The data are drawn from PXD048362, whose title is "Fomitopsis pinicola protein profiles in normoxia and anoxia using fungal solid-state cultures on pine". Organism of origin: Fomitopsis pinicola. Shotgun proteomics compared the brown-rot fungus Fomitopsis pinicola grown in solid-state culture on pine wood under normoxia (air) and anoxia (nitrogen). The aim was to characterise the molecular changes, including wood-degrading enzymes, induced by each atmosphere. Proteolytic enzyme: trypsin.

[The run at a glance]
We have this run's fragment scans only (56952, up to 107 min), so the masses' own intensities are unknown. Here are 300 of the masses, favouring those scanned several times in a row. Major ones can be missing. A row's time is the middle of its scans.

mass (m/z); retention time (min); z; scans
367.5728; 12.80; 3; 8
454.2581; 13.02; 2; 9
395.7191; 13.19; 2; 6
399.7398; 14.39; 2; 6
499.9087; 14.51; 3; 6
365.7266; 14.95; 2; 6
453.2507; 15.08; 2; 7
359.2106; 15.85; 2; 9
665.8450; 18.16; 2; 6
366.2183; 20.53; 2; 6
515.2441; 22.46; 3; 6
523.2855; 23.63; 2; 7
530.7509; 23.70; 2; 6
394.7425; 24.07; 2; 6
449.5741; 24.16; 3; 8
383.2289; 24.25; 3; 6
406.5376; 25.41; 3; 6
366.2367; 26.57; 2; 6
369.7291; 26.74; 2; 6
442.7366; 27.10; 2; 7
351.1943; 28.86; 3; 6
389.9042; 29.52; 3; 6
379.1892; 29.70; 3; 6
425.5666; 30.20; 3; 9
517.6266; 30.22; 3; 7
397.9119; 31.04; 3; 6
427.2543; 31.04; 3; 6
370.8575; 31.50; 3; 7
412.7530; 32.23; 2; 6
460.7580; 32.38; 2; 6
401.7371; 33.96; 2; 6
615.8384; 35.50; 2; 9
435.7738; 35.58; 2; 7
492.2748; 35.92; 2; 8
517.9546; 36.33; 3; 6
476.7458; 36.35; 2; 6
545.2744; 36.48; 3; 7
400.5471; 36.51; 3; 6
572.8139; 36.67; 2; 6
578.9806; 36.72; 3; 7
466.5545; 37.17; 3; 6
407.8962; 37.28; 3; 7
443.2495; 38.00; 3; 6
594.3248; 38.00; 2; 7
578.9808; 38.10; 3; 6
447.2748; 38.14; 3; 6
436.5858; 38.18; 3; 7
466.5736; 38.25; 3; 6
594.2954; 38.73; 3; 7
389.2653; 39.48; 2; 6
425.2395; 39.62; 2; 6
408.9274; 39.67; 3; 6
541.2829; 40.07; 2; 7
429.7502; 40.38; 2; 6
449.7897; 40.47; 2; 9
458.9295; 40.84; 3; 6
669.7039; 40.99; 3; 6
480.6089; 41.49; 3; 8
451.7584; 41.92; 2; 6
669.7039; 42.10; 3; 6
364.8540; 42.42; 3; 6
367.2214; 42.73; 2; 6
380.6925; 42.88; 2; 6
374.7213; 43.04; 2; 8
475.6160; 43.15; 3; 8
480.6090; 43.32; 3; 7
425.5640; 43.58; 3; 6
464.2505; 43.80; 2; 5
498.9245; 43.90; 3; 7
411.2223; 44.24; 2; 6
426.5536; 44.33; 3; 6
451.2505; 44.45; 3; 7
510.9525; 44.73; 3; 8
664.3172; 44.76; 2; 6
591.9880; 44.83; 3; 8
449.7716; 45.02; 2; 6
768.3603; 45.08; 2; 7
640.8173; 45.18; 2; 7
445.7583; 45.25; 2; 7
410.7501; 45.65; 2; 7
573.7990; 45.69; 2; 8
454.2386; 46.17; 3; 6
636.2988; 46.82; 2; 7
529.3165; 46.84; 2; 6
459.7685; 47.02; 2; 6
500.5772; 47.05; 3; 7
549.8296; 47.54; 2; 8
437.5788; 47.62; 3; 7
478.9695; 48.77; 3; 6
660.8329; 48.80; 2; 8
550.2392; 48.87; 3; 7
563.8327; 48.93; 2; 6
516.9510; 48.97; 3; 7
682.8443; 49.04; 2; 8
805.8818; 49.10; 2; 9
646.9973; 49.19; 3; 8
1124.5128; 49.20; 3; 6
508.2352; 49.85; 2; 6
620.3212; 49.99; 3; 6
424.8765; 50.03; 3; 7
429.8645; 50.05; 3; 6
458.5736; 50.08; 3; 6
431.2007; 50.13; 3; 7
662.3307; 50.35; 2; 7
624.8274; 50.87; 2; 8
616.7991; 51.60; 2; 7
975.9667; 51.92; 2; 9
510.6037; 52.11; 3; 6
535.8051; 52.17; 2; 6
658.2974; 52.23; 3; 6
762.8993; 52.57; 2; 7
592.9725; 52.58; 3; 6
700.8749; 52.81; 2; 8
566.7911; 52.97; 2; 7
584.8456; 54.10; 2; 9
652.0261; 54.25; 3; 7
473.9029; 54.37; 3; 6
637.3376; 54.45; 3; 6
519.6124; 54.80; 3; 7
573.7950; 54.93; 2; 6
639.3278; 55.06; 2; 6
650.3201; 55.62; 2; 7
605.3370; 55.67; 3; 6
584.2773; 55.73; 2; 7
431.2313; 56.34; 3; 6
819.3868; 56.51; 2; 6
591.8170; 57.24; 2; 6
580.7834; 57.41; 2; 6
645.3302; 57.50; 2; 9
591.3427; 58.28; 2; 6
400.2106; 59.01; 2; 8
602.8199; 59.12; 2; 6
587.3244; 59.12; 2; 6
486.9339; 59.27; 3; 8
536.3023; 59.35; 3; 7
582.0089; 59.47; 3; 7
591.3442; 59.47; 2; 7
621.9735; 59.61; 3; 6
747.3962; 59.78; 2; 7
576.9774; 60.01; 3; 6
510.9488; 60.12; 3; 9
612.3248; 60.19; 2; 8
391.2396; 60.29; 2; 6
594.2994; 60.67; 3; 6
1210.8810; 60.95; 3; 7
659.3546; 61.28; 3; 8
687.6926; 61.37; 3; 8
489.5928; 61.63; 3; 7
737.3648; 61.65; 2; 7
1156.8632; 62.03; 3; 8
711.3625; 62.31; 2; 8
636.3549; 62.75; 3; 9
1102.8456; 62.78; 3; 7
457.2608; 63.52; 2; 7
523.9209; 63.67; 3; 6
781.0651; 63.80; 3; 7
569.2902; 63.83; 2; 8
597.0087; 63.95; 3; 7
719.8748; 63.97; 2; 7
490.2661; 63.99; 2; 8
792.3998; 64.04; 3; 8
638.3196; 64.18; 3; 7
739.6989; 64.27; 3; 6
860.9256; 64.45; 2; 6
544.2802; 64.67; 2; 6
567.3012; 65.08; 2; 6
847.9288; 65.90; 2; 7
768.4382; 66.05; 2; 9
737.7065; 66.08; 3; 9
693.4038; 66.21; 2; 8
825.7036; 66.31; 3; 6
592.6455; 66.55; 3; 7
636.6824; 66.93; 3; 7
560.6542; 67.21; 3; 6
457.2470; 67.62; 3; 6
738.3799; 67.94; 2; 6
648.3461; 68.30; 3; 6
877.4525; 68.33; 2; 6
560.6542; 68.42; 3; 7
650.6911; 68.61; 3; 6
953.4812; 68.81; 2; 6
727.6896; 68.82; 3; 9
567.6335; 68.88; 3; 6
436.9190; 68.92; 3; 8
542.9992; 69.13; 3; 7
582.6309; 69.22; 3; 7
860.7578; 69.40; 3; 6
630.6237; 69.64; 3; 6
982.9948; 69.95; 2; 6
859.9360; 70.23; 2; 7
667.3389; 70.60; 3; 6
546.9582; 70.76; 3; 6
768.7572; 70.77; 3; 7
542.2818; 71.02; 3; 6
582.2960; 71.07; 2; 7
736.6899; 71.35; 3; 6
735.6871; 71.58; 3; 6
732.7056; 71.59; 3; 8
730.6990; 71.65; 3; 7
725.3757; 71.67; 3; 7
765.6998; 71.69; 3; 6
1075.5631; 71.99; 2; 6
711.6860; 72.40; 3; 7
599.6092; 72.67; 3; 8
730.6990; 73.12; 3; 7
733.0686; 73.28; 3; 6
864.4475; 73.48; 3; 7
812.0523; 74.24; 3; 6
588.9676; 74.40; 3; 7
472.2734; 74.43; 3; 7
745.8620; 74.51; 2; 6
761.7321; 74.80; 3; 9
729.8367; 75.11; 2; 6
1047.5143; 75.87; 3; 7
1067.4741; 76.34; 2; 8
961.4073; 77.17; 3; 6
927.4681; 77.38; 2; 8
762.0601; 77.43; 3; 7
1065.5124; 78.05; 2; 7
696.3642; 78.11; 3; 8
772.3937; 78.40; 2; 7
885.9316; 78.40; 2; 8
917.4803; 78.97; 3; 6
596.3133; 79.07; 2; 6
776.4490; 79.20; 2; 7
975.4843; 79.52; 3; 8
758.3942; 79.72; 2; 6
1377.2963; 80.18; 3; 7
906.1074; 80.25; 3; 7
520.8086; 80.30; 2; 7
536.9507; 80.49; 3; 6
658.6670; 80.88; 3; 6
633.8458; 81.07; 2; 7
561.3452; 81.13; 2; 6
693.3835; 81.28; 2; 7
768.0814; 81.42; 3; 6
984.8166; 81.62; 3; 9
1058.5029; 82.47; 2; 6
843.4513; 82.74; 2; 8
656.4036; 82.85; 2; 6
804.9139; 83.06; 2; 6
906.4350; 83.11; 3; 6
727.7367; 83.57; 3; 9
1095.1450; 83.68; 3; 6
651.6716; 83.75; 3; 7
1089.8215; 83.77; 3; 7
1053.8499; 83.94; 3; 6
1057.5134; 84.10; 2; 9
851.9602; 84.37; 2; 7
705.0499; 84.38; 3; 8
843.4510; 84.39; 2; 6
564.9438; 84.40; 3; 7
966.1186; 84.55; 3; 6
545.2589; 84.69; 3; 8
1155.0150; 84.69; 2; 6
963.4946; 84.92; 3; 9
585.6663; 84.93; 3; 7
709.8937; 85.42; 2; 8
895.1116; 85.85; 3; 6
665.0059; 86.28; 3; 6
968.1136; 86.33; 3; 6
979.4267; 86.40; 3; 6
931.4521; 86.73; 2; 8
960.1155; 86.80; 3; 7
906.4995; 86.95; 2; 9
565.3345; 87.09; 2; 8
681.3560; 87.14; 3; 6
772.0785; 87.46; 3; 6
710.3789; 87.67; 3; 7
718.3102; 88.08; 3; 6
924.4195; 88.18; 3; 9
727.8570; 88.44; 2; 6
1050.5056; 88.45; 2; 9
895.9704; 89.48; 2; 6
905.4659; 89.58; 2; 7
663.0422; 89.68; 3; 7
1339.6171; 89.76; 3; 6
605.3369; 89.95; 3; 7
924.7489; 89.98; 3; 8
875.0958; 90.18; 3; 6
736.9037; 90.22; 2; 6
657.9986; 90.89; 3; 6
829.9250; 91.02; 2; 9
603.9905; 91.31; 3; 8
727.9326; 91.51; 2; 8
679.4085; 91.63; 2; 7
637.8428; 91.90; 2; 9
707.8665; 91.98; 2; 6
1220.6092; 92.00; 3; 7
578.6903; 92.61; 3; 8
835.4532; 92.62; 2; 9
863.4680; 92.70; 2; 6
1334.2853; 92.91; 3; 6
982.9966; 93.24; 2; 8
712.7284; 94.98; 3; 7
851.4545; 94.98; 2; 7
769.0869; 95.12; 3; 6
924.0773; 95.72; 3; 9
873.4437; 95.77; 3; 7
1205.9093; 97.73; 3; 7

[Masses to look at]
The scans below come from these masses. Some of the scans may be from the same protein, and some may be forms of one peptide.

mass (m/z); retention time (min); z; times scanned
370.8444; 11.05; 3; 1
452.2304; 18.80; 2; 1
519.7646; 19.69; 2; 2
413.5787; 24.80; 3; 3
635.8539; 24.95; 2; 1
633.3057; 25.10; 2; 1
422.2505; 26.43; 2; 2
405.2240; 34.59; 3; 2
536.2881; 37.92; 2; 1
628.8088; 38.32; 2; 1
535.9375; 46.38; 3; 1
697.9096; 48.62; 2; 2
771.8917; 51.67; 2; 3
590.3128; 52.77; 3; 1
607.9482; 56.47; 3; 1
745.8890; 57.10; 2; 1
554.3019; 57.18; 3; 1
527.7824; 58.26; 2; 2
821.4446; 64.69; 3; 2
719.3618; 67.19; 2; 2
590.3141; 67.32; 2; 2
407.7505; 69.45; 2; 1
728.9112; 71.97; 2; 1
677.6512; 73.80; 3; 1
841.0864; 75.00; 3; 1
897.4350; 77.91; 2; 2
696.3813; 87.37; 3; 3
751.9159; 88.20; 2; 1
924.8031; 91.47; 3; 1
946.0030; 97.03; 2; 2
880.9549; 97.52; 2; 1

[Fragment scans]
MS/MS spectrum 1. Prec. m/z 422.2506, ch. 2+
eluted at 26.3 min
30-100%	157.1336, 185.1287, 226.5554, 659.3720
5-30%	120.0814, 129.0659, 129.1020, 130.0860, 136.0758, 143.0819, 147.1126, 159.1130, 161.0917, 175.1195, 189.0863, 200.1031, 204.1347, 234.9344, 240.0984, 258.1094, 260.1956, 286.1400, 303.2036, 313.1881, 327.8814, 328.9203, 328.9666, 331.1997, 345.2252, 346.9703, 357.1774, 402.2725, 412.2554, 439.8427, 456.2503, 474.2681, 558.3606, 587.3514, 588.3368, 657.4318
Peak assignments: 147.1126 y1; 204.1347 y2; 303.2036 y3; 402.2725 y4; 588.3368 y6; 659.3720 y7; 185.1287 b2; 129.1020 y1-H2O; 130.0860 y1-NH3; 157.1336 a2; 258.1094 int(AAD); 286.1400 int(ADV); 357.1774 int(AADV)
Match: ALAADVVGK 99%
Protein: Transketolase (FOMPIDRAFT_1056926, S8EL82, Fomitopsis schrenkii)

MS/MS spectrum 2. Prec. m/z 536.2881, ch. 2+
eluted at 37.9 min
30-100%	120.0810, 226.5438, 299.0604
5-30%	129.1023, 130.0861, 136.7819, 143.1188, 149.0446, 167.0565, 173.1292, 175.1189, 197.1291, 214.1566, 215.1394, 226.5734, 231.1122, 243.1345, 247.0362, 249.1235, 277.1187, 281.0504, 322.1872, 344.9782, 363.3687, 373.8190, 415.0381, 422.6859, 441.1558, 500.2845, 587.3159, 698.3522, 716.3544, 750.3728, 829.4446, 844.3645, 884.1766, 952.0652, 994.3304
Peak assignments: 175.1189 y1; 500.2845 y4; 587.3159 y5; 716.3544 y6; 829.4446 y7; 243.1345 b2; 698.3522 y6-H2O; 215.1394 a2
Match: ELIESPEVR 99%
Protein: non-specific serine/threonine protein kinase (FOMPIDRAFT_1024135, S8FMZ4, Fomitopsis schrenkii)

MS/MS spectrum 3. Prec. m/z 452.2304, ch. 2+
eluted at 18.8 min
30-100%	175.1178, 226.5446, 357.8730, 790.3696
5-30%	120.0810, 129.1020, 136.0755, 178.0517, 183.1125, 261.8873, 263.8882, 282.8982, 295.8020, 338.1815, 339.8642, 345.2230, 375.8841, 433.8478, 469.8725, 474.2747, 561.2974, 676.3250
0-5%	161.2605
Peak assignments: 175.1178 y1; 345.2230 y3; 474.2747 y4; 561.2974 y5; 676.3250 y6; 790.3696 y7
Match: INDSELGR 99%
Protein: VHS domain-containing protein (FOMPIDRAFT_1023235, S8FJH0, Fomitopsis schrenkii)

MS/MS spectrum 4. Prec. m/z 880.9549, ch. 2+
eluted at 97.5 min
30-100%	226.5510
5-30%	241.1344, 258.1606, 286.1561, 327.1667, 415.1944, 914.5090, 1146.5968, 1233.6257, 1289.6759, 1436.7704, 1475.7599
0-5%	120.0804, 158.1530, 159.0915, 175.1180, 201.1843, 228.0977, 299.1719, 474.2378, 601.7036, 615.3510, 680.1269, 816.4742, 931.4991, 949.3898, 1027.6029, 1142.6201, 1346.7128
Peak assignments: 175.1180 y1; 816.4742 y7; 931.4991 y8; 1146.5968 y10; 1233.6257 y11; 1346.7128 y12; 1475.7599 y13; 286.1561 b2; 415.1944 b3; 258.1606 a2; 159.0915 Imm-W
Match: WVELSSQDVLQMLGR 99%
Protein: RNA helicase (FOMPIDRAFT_1045103, S8EL22, Fomitopsis schrenkii)

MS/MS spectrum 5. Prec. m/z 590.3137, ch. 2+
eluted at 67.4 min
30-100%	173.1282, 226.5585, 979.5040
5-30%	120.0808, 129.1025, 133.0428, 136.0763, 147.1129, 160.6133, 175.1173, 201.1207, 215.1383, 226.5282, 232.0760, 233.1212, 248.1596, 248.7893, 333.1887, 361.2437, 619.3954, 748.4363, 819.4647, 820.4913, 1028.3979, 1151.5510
Peak assignments: 175.1173 y1; 619.3954 y5; 748.4363 y6; 819.4647 y7; 979.5040 y8; 201.1207 b2; 173.1282 a2; 232.0760 int(C[Carbamidomethyl]A); 120.0808 Imm-F; 133.0428 Imm-C(cam)
Match: TVC[Carbamidomethyl]AEFALLR 99%
Protein: RNA helicase (FOMPIDRAFT_1045103, S8EL22, Fomitopsis schrenkii)

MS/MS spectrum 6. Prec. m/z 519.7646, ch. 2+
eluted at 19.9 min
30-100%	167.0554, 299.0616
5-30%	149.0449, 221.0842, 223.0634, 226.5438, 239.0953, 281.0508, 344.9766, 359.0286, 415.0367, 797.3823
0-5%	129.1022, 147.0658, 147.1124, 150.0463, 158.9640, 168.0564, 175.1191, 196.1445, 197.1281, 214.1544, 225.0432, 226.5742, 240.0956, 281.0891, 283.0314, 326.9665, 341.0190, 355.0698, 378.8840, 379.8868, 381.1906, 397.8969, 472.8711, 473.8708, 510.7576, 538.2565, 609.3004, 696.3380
Peak assignments: 175.1191 y1; 538.2565 y4; 609.3004 y5; 696.3380 y6; 797.3823 y7; 214.1544 a2; 510.7576 prec-H2O²⁺
Match: QITSAEYAR 90%
Protein: non-specific serine/threonine protein kinase (FOMPIDRAFT_1024135, S8FMZ4, Fomitopsis schrenkii)

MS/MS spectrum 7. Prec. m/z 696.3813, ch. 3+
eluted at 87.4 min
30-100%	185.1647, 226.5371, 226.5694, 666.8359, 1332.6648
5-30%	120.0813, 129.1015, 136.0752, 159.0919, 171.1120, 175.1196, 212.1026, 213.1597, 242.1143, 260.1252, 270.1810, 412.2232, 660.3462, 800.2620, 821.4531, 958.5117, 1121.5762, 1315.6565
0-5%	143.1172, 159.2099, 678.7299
Peak assignments: 175.1196 y1; 821.4531 y7; 958.5117 y8; 1121.5762 y9; 1332.6648 y11; 666.8359 y11²⁺; 213.1597 b2; 270.1810 b3; 1315.6565 y11-NH3; 185.1647 a2; 143.1172 int(GL-CO); 171.1120 int(GL); 212.1026 int(PN); 242.1143 int(SAT-H2O); 260.1252 int(SAT); 120.0813 Imm-F; 136.0752 Imm-Y
Match: LVGLSATLPNYHDVATFLR 90%
Protein: RNA helicase (FOMPIDRAFT_1045103, S8EL22, Fomitopsis schrenkii)

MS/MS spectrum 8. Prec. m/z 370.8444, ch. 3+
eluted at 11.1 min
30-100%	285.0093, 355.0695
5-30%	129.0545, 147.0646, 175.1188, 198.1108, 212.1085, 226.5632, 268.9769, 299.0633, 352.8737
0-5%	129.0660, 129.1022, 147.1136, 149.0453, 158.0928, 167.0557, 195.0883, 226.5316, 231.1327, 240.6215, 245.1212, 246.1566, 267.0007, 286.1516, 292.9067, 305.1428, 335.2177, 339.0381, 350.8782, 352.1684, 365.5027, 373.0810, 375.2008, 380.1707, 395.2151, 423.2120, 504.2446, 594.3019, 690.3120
Peak assignments: 175.1188 y1; 594.3019 y4; 195.0883 b2; 380.1707 b4; 158.0928 y1-NH3
Match: HGNAHQQYR 90%
Protein: VHS domain-containing protein (FOMPIDRAFT_1023235, S8FJH0, Fomitopsis schrenkii)

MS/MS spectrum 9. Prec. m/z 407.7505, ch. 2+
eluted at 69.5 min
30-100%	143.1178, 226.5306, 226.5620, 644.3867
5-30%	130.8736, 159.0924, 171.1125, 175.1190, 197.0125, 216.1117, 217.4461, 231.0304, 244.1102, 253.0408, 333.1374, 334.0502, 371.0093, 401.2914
Peak assignments: 175.1190 y1; 401.2914 y3; 644.3867 y5; 171.1125 b2; 143.1178 a2; 159.0924 Imm-W
Match: GLGWILR 65%
Protein: RNA helicase (FOMPIDRAFT_1045103, S8EL22, Fomitopsis schrenkii), if the peptide is right

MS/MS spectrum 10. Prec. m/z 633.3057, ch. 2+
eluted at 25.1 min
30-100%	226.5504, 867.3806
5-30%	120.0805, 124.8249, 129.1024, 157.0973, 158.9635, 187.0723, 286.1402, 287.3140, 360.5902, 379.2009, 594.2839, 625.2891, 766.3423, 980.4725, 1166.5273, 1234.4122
Peak assignments: 379.2009 y3; 594.2839 y5; 766.3423 y7; 867.3806 y8; 980.4725 y9; 1166.5273 y11; 157.0973 b2; 286.1402 b3; 129.1024 a2; 187.0723 int(GE)
Match: VGELTGDSQMTK 95%
Protein: RNA helicase (FOMPIDRAFT_1045103, S8EL22, Fomitopsis schrenkii)

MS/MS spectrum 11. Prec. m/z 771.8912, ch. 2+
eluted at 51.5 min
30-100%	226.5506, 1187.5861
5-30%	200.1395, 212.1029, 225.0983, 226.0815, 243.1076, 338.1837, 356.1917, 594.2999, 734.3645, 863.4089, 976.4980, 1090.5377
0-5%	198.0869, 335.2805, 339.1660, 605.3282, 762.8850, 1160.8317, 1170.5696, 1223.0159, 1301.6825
Peak assignments: 605.3282 y5; 734.3645 y6; 863.4089 y7; 976.4980 y8; 1090.5377 y9; 1187.5861 y10; 594.2999 y10²⁺; 243.1076 b2; 356.1917 b3; 1170.5696 y10-NH3; 225.0983 b2-H2O; 226.0815 b2-NH3; 338.1837 b3-H2O; 339.1660 b3-NH3; 762.8850 prec-H2O²⁺; 212.1029 int(PN)
Match: QNLPNLEESTIER 99%
Protein: Transketolase (FOMPIDRAFT_1056926, S8EL82, Fomitopsis schrenkii)

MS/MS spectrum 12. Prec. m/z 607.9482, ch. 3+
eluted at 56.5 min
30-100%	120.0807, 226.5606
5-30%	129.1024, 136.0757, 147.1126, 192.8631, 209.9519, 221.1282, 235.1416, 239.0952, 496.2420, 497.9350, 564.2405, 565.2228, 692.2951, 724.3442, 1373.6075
Peak assignments: 147.1126 y1; 496.2420 y4; 724.3442 y6; 564.2405 b4; 692.2951 b5; 129.1024 y1-H2O; 120.0807 Imm-F; 136.0757 Imm-Y
Match: YRDEQTGTFDLDSFK 90%
Protein: RNA helicase (FOMPIDRAFT_1045103, S8EL22, Fomitopsis schrenkii)

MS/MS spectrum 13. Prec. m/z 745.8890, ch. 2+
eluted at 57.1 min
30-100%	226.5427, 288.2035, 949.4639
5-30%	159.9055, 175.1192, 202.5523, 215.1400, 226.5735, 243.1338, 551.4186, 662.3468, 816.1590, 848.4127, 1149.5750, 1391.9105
Peak assignments: 175.1192 y1; 288.2035 y2; 662.3468 y6; 848.4127 y8; 949.4639 y9; 1149.5750 y11; 243.1338 b2; 215.1400 a2
Match: EIVSLTGETSADLR 99%
Protein: RNA helicase (FOMPIDRAFT_1045103, S8EL22, Fomitopsis schrenkii)

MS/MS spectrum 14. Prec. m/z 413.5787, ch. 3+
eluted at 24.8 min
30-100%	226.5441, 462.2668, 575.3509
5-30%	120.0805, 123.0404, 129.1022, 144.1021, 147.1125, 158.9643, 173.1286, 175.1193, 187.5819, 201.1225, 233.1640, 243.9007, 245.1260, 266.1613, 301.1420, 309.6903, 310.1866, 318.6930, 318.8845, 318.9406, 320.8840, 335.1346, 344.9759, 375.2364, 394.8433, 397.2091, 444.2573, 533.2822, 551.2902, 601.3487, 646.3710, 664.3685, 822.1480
Peak assignments: 175.1193 y1; 375.2364 y3; 462.2668 y4; 575.3509 y5; 266.1613 b2; 551.2902 b5; 664.3685 b6; 245.1260 y2-NH3; 444.2573 y4-H2O; 533.2822 b5-H2O; 646.3710 b6-H2O; 173.1286 int(SI-CO); 201.1225 int(SI)
Match: KHTPSILSLSR 99%
Protein: Transketolase (FOMPIDRAFT_1056926, S8EL82, Fomitopsis schrenkii)

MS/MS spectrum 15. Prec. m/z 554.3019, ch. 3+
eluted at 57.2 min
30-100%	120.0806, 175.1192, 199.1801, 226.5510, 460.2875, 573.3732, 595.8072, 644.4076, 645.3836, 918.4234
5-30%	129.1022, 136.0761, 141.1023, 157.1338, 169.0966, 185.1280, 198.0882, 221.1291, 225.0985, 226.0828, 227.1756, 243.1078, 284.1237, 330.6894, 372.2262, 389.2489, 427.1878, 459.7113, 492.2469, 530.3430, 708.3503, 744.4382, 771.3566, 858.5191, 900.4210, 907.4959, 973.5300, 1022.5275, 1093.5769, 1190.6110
Peak assignments: 175.1192 y1; 389.2489 y3; 460.2875 y4; 573.3732 y5; 644.4076 y6; 858.5191 y8; 973.5300 y9; 492.2469 b4; 918.4234 b8; 459.7113 b8²⁺; 372.2262 y3-NH3; 900.4210 b8-H2O; 221.1291 a2; 157.1338 int(AI-CO); 185.1280 int(AI); 120.0806 Imm-F
Match: FTKDPVDDVAIATIR 99%
Protein: Transketolase (FOMPIDRAFT_1056926, S8EL82, Fomitopsis schrenkii)
Likely co-fragmented peptide: LLQNPADYVDNLKR, charge 3, m/z 553.63; its peaks: 227.1756 b2; 530.3430 y4; 744.4382 y6; 907.4959 y7; 1022.5275 y8; 1190.6110 y10

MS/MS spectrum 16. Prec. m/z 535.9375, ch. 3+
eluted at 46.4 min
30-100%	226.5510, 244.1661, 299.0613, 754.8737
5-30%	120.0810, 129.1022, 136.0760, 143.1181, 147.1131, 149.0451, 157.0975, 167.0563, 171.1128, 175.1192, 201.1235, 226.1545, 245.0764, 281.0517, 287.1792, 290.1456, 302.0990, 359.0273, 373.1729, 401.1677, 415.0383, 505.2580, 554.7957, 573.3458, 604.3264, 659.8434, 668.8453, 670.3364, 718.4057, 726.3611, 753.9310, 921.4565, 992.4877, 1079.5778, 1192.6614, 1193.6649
Peak assignments: -
Match: no peptide assigned

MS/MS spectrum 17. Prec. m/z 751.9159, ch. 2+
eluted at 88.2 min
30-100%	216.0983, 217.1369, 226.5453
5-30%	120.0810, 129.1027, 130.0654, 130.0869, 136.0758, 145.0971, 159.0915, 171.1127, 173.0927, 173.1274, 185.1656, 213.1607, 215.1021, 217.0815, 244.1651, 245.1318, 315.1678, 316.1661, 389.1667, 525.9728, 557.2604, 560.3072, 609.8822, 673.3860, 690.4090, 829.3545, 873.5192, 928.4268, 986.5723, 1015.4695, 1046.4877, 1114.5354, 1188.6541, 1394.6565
Peak assignments: 560.3072 y5; 673.3860 y6; 873.5192 y8; 986.5723 y9; 1188.6541 y11; 216.0983 b2; 315.1678 b3; 129.1027 y1-H2O; 130.0869 y1-NH3
Match: TNVAMLTVLNELGK 90%
Protein: RNA helicase (FOMPIDRAFT_1045103, S8EL22, Fomitopsis schrenkii)

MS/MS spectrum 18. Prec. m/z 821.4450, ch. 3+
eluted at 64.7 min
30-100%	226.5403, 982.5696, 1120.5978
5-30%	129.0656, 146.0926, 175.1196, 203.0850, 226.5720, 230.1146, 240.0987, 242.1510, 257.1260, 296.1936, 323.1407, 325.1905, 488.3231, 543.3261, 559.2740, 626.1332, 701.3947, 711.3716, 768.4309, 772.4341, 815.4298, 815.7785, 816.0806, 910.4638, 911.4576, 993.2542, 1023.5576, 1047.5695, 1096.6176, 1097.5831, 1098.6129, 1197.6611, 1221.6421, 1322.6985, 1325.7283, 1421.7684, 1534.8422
Peak assignments: 175.1196 y1; 488.3231 y4; 1023.5576 y8; 1120.5978 y9; 1221.6421 y10; 1322.6985 y11; 1421.7684 y12; 711.3716 y12²⁺; 1534.8422 y13; 257.1260 b2; 240.0987 b2-NH3; 910.4638 b8-H2O; 911.4576 b8-NH3; 815.4298 prec-H2O³⁺; 815.7785 prec-NH3³⁺
Match: QQISETQIIVTTPEKYDVITR 90%
Protein: RNA helicase (FOMPIDRAFT_1045103, S8EL22, Fomitopsis schrenkii)
Likely co-fragmented peptide: AMLGATNPLASAPGTIR, charge 2, m/z 820.94; its peaks: 203.0850 b2; 543.3261 y5; 701.3947 y7; 772.4341 y8; 982.5696 y10; 1096.6176 y11; 1197.6611 y12; 1325.7283 y14

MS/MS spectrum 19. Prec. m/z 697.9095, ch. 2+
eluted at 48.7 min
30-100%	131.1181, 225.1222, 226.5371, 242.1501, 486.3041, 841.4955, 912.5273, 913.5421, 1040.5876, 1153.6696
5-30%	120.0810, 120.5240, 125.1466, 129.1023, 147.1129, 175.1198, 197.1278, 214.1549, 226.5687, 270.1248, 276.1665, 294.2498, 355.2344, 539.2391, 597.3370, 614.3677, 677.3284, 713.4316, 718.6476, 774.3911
Peak assignments: 175.1198 y1; 276.1665 y2; 486.3041 y4; 614.3677 y5; 713.4316 y6; 841.4955 y7; 912.5273 y8; 1040.5876 y9; 1153.6696 y10; 242.1501 b2; 355.2344 b3; 597.3370 y5-NH3; 225.1222 b2-NH3; 214.1549 a2
Match: LQLQAQVQPITR 99%
Protein: RNA helicase (FOMPIDRAFT_1045103, S8EL22, Fomitopsis schrenkii)

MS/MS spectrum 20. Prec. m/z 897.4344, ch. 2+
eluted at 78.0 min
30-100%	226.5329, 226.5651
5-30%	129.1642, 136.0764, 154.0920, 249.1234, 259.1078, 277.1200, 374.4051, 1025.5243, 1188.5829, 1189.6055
Peak assignments: 1025.5243 y9; 1188.5829 y10; 277.1200 b2; 259.1078 b2-H2O; 249.1234 a2; 136.0764 Imm-Y
Match: EFESIYSSTIQTFNK 30% or EFESIYSSTLQTFNK 30%
Mass alone cannot separate the I and L versions.
Protein: RNA helicase (FOMPIDRAFT_1045103, S8EL22, Fomitopsis schrenkii), if the peptide is right

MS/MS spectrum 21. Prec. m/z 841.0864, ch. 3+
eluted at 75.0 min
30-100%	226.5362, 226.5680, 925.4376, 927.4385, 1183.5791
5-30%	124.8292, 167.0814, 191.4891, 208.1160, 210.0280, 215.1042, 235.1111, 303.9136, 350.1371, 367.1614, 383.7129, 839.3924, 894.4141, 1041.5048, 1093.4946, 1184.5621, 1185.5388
Peak assignments: -
Match: no reliable match

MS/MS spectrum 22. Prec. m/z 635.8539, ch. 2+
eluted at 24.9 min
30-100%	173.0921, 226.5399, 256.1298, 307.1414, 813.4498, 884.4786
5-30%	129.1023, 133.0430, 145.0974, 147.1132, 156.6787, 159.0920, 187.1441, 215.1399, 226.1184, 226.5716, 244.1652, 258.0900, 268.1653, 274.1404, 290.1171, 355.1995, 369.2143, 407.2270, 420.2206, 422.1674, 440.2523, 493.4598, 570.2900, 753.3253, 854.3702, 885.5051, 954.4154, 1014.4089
Peak assignments: 147.1132 y1; 244.1652 y2; 813.4498 y8; 407.2270 y8²⁺; 884.4786 y9; 173.0921 b2; 274.1404 b3; 129.1023 y1-H2O; 355.1995 y3-NH3; 256.1298 b3-H2O; 369.2143 b4-H2O; 440.2523 b5-H2O; 145.0974 a2; 187.1441 int(TL-CO); 215.1399 int(TL); 226.1184 int(QP); 570.2900 int(PGSTVQ)
Match: TATLAPGSTVQPK 99%
Protein: RNA helicase (FOMPIDRAFT_1045103, S8EL22, Fomitopsis schrenkii)

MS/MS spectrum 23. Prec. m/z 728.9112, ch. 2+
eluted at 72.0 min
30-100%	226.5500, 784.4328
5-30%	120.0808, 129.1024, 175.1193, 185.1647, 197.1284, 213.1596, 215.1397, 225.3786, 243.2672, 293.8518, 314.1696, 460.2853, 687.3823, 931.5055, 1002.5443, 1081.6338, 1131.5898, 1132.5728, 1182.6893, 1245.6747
Peak assignments: 175.1193 y1; 687.3823 y7; 784.4328 y8; 931.5055 y9; 1002.5443 y10; 1131.5898 y11; 213.1596 b2; 185.1647 a2; 197.1284 int(TL-H2O); 215.1397 int(TL); 120.0808 Imm-F
Match: VIIEAFPGPGTLSR 99%
Protein: rRNA adenine N(6)-methyltransferase (FOMPIDRAFT_1025135, S8DVS5, Fomitopsis schrenkii)

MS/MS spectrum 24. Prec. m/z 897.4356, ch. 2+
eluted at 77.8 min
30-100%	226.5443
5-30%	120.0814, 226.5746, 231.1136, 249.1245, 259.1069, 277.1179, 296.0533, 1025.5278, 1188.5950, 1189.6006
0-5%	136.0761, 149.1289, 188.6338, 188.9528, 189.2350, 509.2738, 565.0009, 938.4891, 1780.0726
Peak assignments: 509.2738 y4; 938.4891 y8; 1025.5278 y9; 1188.5950 y10; 277.1179 b2; 259.1069 b2-H2O; 249.1245 a2; 120.0814 Imm-F; 136.0761 Imm-Y; 1189.6006 y10 M+1
Match: EFESIYSSTIQTFNK 45% or EFESIYSSTLQTFNK 45%
Mass alone cannot separate the I and L versions.
Protein: RNA helicase (FOMPIDRAFT_1045103, S8EL22, Fomitopsis schrenkii)

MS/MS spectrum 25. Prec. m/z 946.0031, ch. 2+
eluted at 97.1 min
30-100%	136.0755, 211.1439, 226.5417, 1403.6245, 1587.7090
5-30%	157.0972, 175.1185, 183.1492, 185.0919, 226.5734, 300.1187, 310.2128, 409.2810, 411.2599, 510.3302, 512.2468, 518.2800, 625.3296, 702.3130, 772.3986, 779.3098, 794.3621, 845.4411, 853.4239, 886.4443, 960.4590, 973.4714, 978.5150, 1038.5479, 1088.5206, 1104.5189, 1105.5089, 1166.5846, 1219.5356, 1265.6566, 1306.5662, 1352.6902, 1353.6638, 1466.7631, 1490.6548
Peak assignments: 853.4239 y7; 1166.5846 y10; 1265.6566 y11; 1352.6902 y12
Match: SGAPILSVEALSTFGWQK 90%
Protein: Transketolase (FOMPIDRAFT_1056926, S8EL82, Fomitopsis schrenkii)

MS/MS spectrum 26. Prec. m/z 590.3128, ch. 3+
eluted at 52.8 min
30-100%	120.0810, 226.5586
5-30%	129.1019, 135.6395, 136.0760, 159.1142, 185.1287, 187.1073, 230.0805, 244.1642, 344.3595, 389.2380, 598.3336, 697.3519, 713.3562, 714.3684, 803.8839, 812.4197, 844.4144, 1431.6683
Peak assignments: 598.3336 y6; 713.3562 y7; 812.4197 y8; 697.3519 b6; 844.4144 b7; 129.1019 y1-H2O; 120.0810 Imm-F
Match: DLKPENFLVDGTGHVK 90%
Protein: non-specific serine/threonine protein kinase (FOMPIDRAFT_1024135, S8FMZ4, Fomitopsis schrenkii)

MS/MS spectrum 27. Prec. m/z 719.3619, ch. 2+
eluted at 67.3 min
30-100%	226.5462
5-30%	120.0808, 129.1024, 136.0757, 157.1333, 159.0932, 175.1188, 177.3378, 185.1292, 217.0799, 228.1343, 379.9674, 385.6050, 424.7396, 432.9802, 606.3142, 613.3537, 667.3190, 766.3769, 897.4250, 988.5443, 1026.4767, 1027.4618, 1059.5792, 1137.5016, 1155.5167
Peak assignments: 175.1188 y1; 667.3190 y6; 766.3769 y7; 897.4250 y8; 1026.4767 y9; 185.1292 b2; 1137.5016 y10-NH3; 157.1333 a2; 120.0808 Imm-F
Match: ALVQEMVGNFSSR 99%
Protein: RNA helicase (FOMPIDRAFT_1045103, S8EL22, Fomitopsis schrenkii)

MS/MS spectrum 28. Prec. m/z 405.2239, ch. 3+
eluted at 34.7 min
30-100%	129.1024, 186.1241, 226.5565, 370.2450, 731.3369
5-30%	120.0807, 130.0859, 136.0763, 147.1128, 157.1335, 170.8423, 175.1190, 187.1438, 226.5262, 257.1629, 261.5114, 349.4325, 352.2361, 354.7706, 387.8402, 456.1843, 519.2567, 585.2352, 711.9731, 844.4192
Peak assignments: 147.1128 y1; 519.2567 y4; 731.3369 y6; 844.4192 y7; 370.2450 b4; 129.1024 y1-H2O; 130.0859 y1-NH3; 352.2361 b4-H2O; 157.1335 a2; 257.1629 int(AGK); 456.1843 int(PDGW)
Match: IAGKLPDGWEK 90%
Protein: Transketolase (FOMPIDRAFT_1056926, S8EL82, Fomitopsis schrenkii)

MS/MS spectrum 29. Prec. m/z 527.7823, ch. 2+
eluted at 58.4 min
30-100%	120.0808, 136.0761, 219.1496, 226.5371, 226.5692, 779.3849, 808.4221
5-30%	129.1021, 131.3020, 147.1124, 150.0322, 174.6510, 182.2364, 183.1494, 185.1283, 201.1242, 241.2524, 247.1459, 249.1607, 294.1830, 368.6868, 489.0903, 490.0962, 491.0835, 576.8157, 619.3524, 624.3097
Peak assignments: 147.1124 y1; 294.1830 y2; 624.3097 y5; 808.4221 y7; 247.1459 b2; 129.1021 y1-H2O; 219.1496 a2; 120.0808 Imm-F
Match: VFALSNEFK 98%
Protein: RNA helicase (FOMPIDRAFT_1045103, S8EL22, Fomitopsis schrenkii)

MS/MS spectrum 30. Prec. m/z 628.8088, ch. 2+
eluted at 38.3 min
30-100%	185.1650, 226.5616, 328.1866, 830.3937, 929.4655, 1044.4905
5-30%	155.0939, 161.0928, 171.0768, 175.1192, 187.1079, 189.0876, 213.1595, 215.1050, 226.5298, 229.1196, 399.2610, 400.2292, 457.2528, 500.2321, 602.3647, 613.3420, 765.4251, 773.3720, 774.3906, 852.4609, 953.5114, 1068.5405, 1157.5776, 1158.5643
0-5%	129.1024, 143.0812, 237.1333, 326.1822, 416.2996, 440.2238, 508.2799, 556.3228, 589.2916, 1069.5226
Peak assignments: 175.1192 y1; 602.3647 y5; 765.4251 y6; 852.4609 y7; 953.5114 y8; 1068.5405 y9; 189.0876 b2; 171.0768 b2-H2O; 161.0928 a2
Match: STDTSYTNLVR 90%
Protein: RNA helicase (FOMPIDRAFT_1045103, S8EL22, Fomitopsis schrenkii)
Likely co-fragmented peptide: VLDVGC[Carbamidomethyl]GVGGPAR, charge 2, m/z 628.82; its peaks: 213.1595 b2; 328.1866 b3; 400.2292 y4; 457.2528 y5; 556.3228 y6; 613.3420 y7; 773.3720 y8; 830.3937 y9; 929.4655 y10; 1044.4905 y11; 1157.5776 y12

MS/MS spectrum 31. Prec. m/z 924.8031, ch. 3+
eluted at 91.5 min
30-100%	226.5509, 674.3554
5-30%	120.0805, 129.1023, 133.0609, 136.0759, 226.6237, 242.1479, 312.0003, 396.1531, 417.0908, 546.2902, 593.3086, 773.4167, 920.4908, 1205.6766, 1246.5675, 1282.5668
Peak assignments: 546.2902 y6; 674.3554 y8; 773.4167 y9; 920.4908 y10; 242.1479 b2; 129.1023 y1-H2O; 120.0805 Imm-F; 136.0759 Imm-Y
Match: IQTQVFQALYTTDENVFVGAPTGSGK with an M+1 precursor 60%
Protein: RNA helicase (FOMPIDRAFT_1045103, S8EL22, Fomitopsis schrenkii), if the peptide is right

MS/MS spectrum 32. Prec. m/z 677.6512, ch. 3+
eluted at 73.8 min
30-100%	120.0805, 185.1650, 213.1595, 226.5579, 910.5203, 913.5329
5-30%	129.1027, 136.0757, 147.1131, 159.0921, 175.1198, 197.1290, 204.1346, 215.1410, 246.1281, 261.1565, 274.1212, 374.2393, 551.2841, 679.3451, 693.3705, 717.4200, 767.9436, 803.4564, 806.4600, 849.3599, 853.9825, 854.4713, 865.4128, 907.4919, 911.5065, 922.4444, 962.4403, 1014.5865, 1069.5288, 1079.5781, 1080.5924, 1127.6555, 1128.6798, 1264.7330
Peak assignments: 147.1131 y1; 551.2841 y5; 679.3451 y7; 865.4128 y8; 922.4444 y9; 1069.5288 y10; 849.3599 b7; 962.4403 b8; 129.1027 y1-H2O; 120.0805 Imm-F; 136.0757 Imm-Y; 159.0921 Imm-W
Match: YSHEQFGLFGWGASGPYK 90%
Protein: Transketolase (FOMPIDRAFT_1056926, S8EL82, Fomitopsis schrenkii)

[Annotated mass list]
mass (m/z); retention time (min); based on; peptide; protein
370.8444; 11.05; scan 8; HGNAHQQYR; VHS domain-containing protein (S8FJH0)
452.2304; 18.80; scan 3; INDSELGR; VHS domain-containing protein (S8FJH0)
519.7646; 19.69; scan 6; QITSAEYAR; non-specific serine/threonine protein kinase (S8FMZ4)
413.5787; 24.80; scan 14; KHTPSILSLSR; Transketolase (S8EL82)
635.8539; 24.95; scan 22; TATLAPGSTVQPK; RNA helicase (S8EL22)
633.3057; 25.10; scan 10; VGELTGDSQMTK; RNA helicase (S8EL22)
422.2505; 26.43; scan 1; ALAADVVGK; Transketolase (S8EL82)
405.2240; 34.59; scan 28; IAGKLPDGWEK; Transketolase (S8EL82)
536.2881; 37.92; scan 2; ELIESPEVR; non-specific serine/threonine protein kinase (S8FMZ4)
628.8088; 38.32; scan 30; STDTSYTNLVR; RNA helicase (S8EL22)
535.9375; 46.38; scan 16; unknown; -
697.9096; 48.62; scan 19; LQLQAQVQPITR; RNA helicase (S8EL22)
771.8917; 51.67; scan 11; QNLPNLEESTIER; Transketolase (S8EL82)
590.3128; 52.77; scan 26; DLKPENFLVDGTGHVK; non-specific serine/threonine protein kinase (S8FMZ4)
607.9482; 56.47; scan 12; YRDEQTGTFDLDSFK; RNA helicase (S8EL22)
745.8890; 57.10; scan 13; EIVSLTGETSADLR; RNA helicase (S8EL22)
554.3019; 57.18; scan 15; FTKDPVDDVAIATIR; Transketolase (S8EL82)
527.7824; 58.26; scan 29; VFALSNEFK; RNA helicase (S8EL22)
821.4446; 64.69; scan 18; QQISETQIIVTTPEKYDVITR; RNA helicase (S8EL22)
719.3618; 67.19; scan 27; ALVQEMVGNFSSR; RNA helicase (S8EL22)
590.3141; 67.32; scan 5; TVC[Carbamidomethyl]AEFALLR; RNA helicase (S8EL22)
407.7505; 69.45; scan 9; GLGWILR (uncertain); RNA helicase (S8EL22), if the peptide is right
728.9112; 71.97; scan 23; VIIEAFPGPGTLSR; rRNA adenine N(6)-methyltransferase (S8DVS5)
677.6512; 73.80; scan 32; YSHEQFGLFGWGASGPYK; Transketolase (S8EL82)
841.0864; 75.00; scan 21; unknown; -
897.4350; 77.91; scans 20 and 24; EFESIYSSTIQTFNK (I or L uncertain); RNA helicase (S8EL22)
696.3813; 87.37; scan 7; LVGLSATLPNYHDVATFLR; RNA helicase (S8EL22)
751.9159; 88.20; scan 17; TNVAMLTVLNELGK; RNA helicase (S8EL22)
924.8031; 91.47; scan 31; IQTQVFQALYTTDENVFVGAPTGSGK with an M+1 precursor (uncertain); RNA helicase (S8EL22), if the peptide is right
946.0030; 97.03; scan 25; SGAPILSVEALSTFGWQK; Transketolase (S8EL82)
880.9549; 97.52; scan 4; WVELSSQDVLQMLGR; RNA helicase (S8EL22)

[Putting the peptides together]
- Scans 1, 11, 14, 15, 25, 28 and 32: 7 peptides of Transketolase (FOMPIDRAFT_1056926, S8EL82, Fomitopsis schrenkii). These scans cover residues 4-27, 337-347, 520-543 and 610-645 of its 684 residues.
- Scans 2, 6 and 26: 3 peptides of non-specific serine/threonine protein kinase (FOMPIDRAFT_1024135, S8FMZ4, Fomitopsis schrenkii). These scans cover residues 66-74, 113-121 and 269-284 of its 541 residues.
- Scans 3 and 8: 2 peptides of VHS domain-containing protein (FOMPIDRAFT_1023235, S8FJH0, Fomitopsis schrenkii). These scans cover residues 70-78 and 364-371 of its 501 residues.
- Scans 4, 5, 7, 10, 12, 13, 17, 18, 19, 22, 24, 27, 29 and 30: 14 peptides of RNA helicase (FOMPIDRAFT_1045103, S8EL22, Fomitopsis schrenkii). These scans cover residues 410-422, 525-553, 562-574, 582-614, 616-626, 664-682, 857-871, 1033-1041, 1200-1211, 1332-1346, 1373-1382 and 1421-1434 of its 2165 residues. Scans 9, 20 and 31 may belong here too.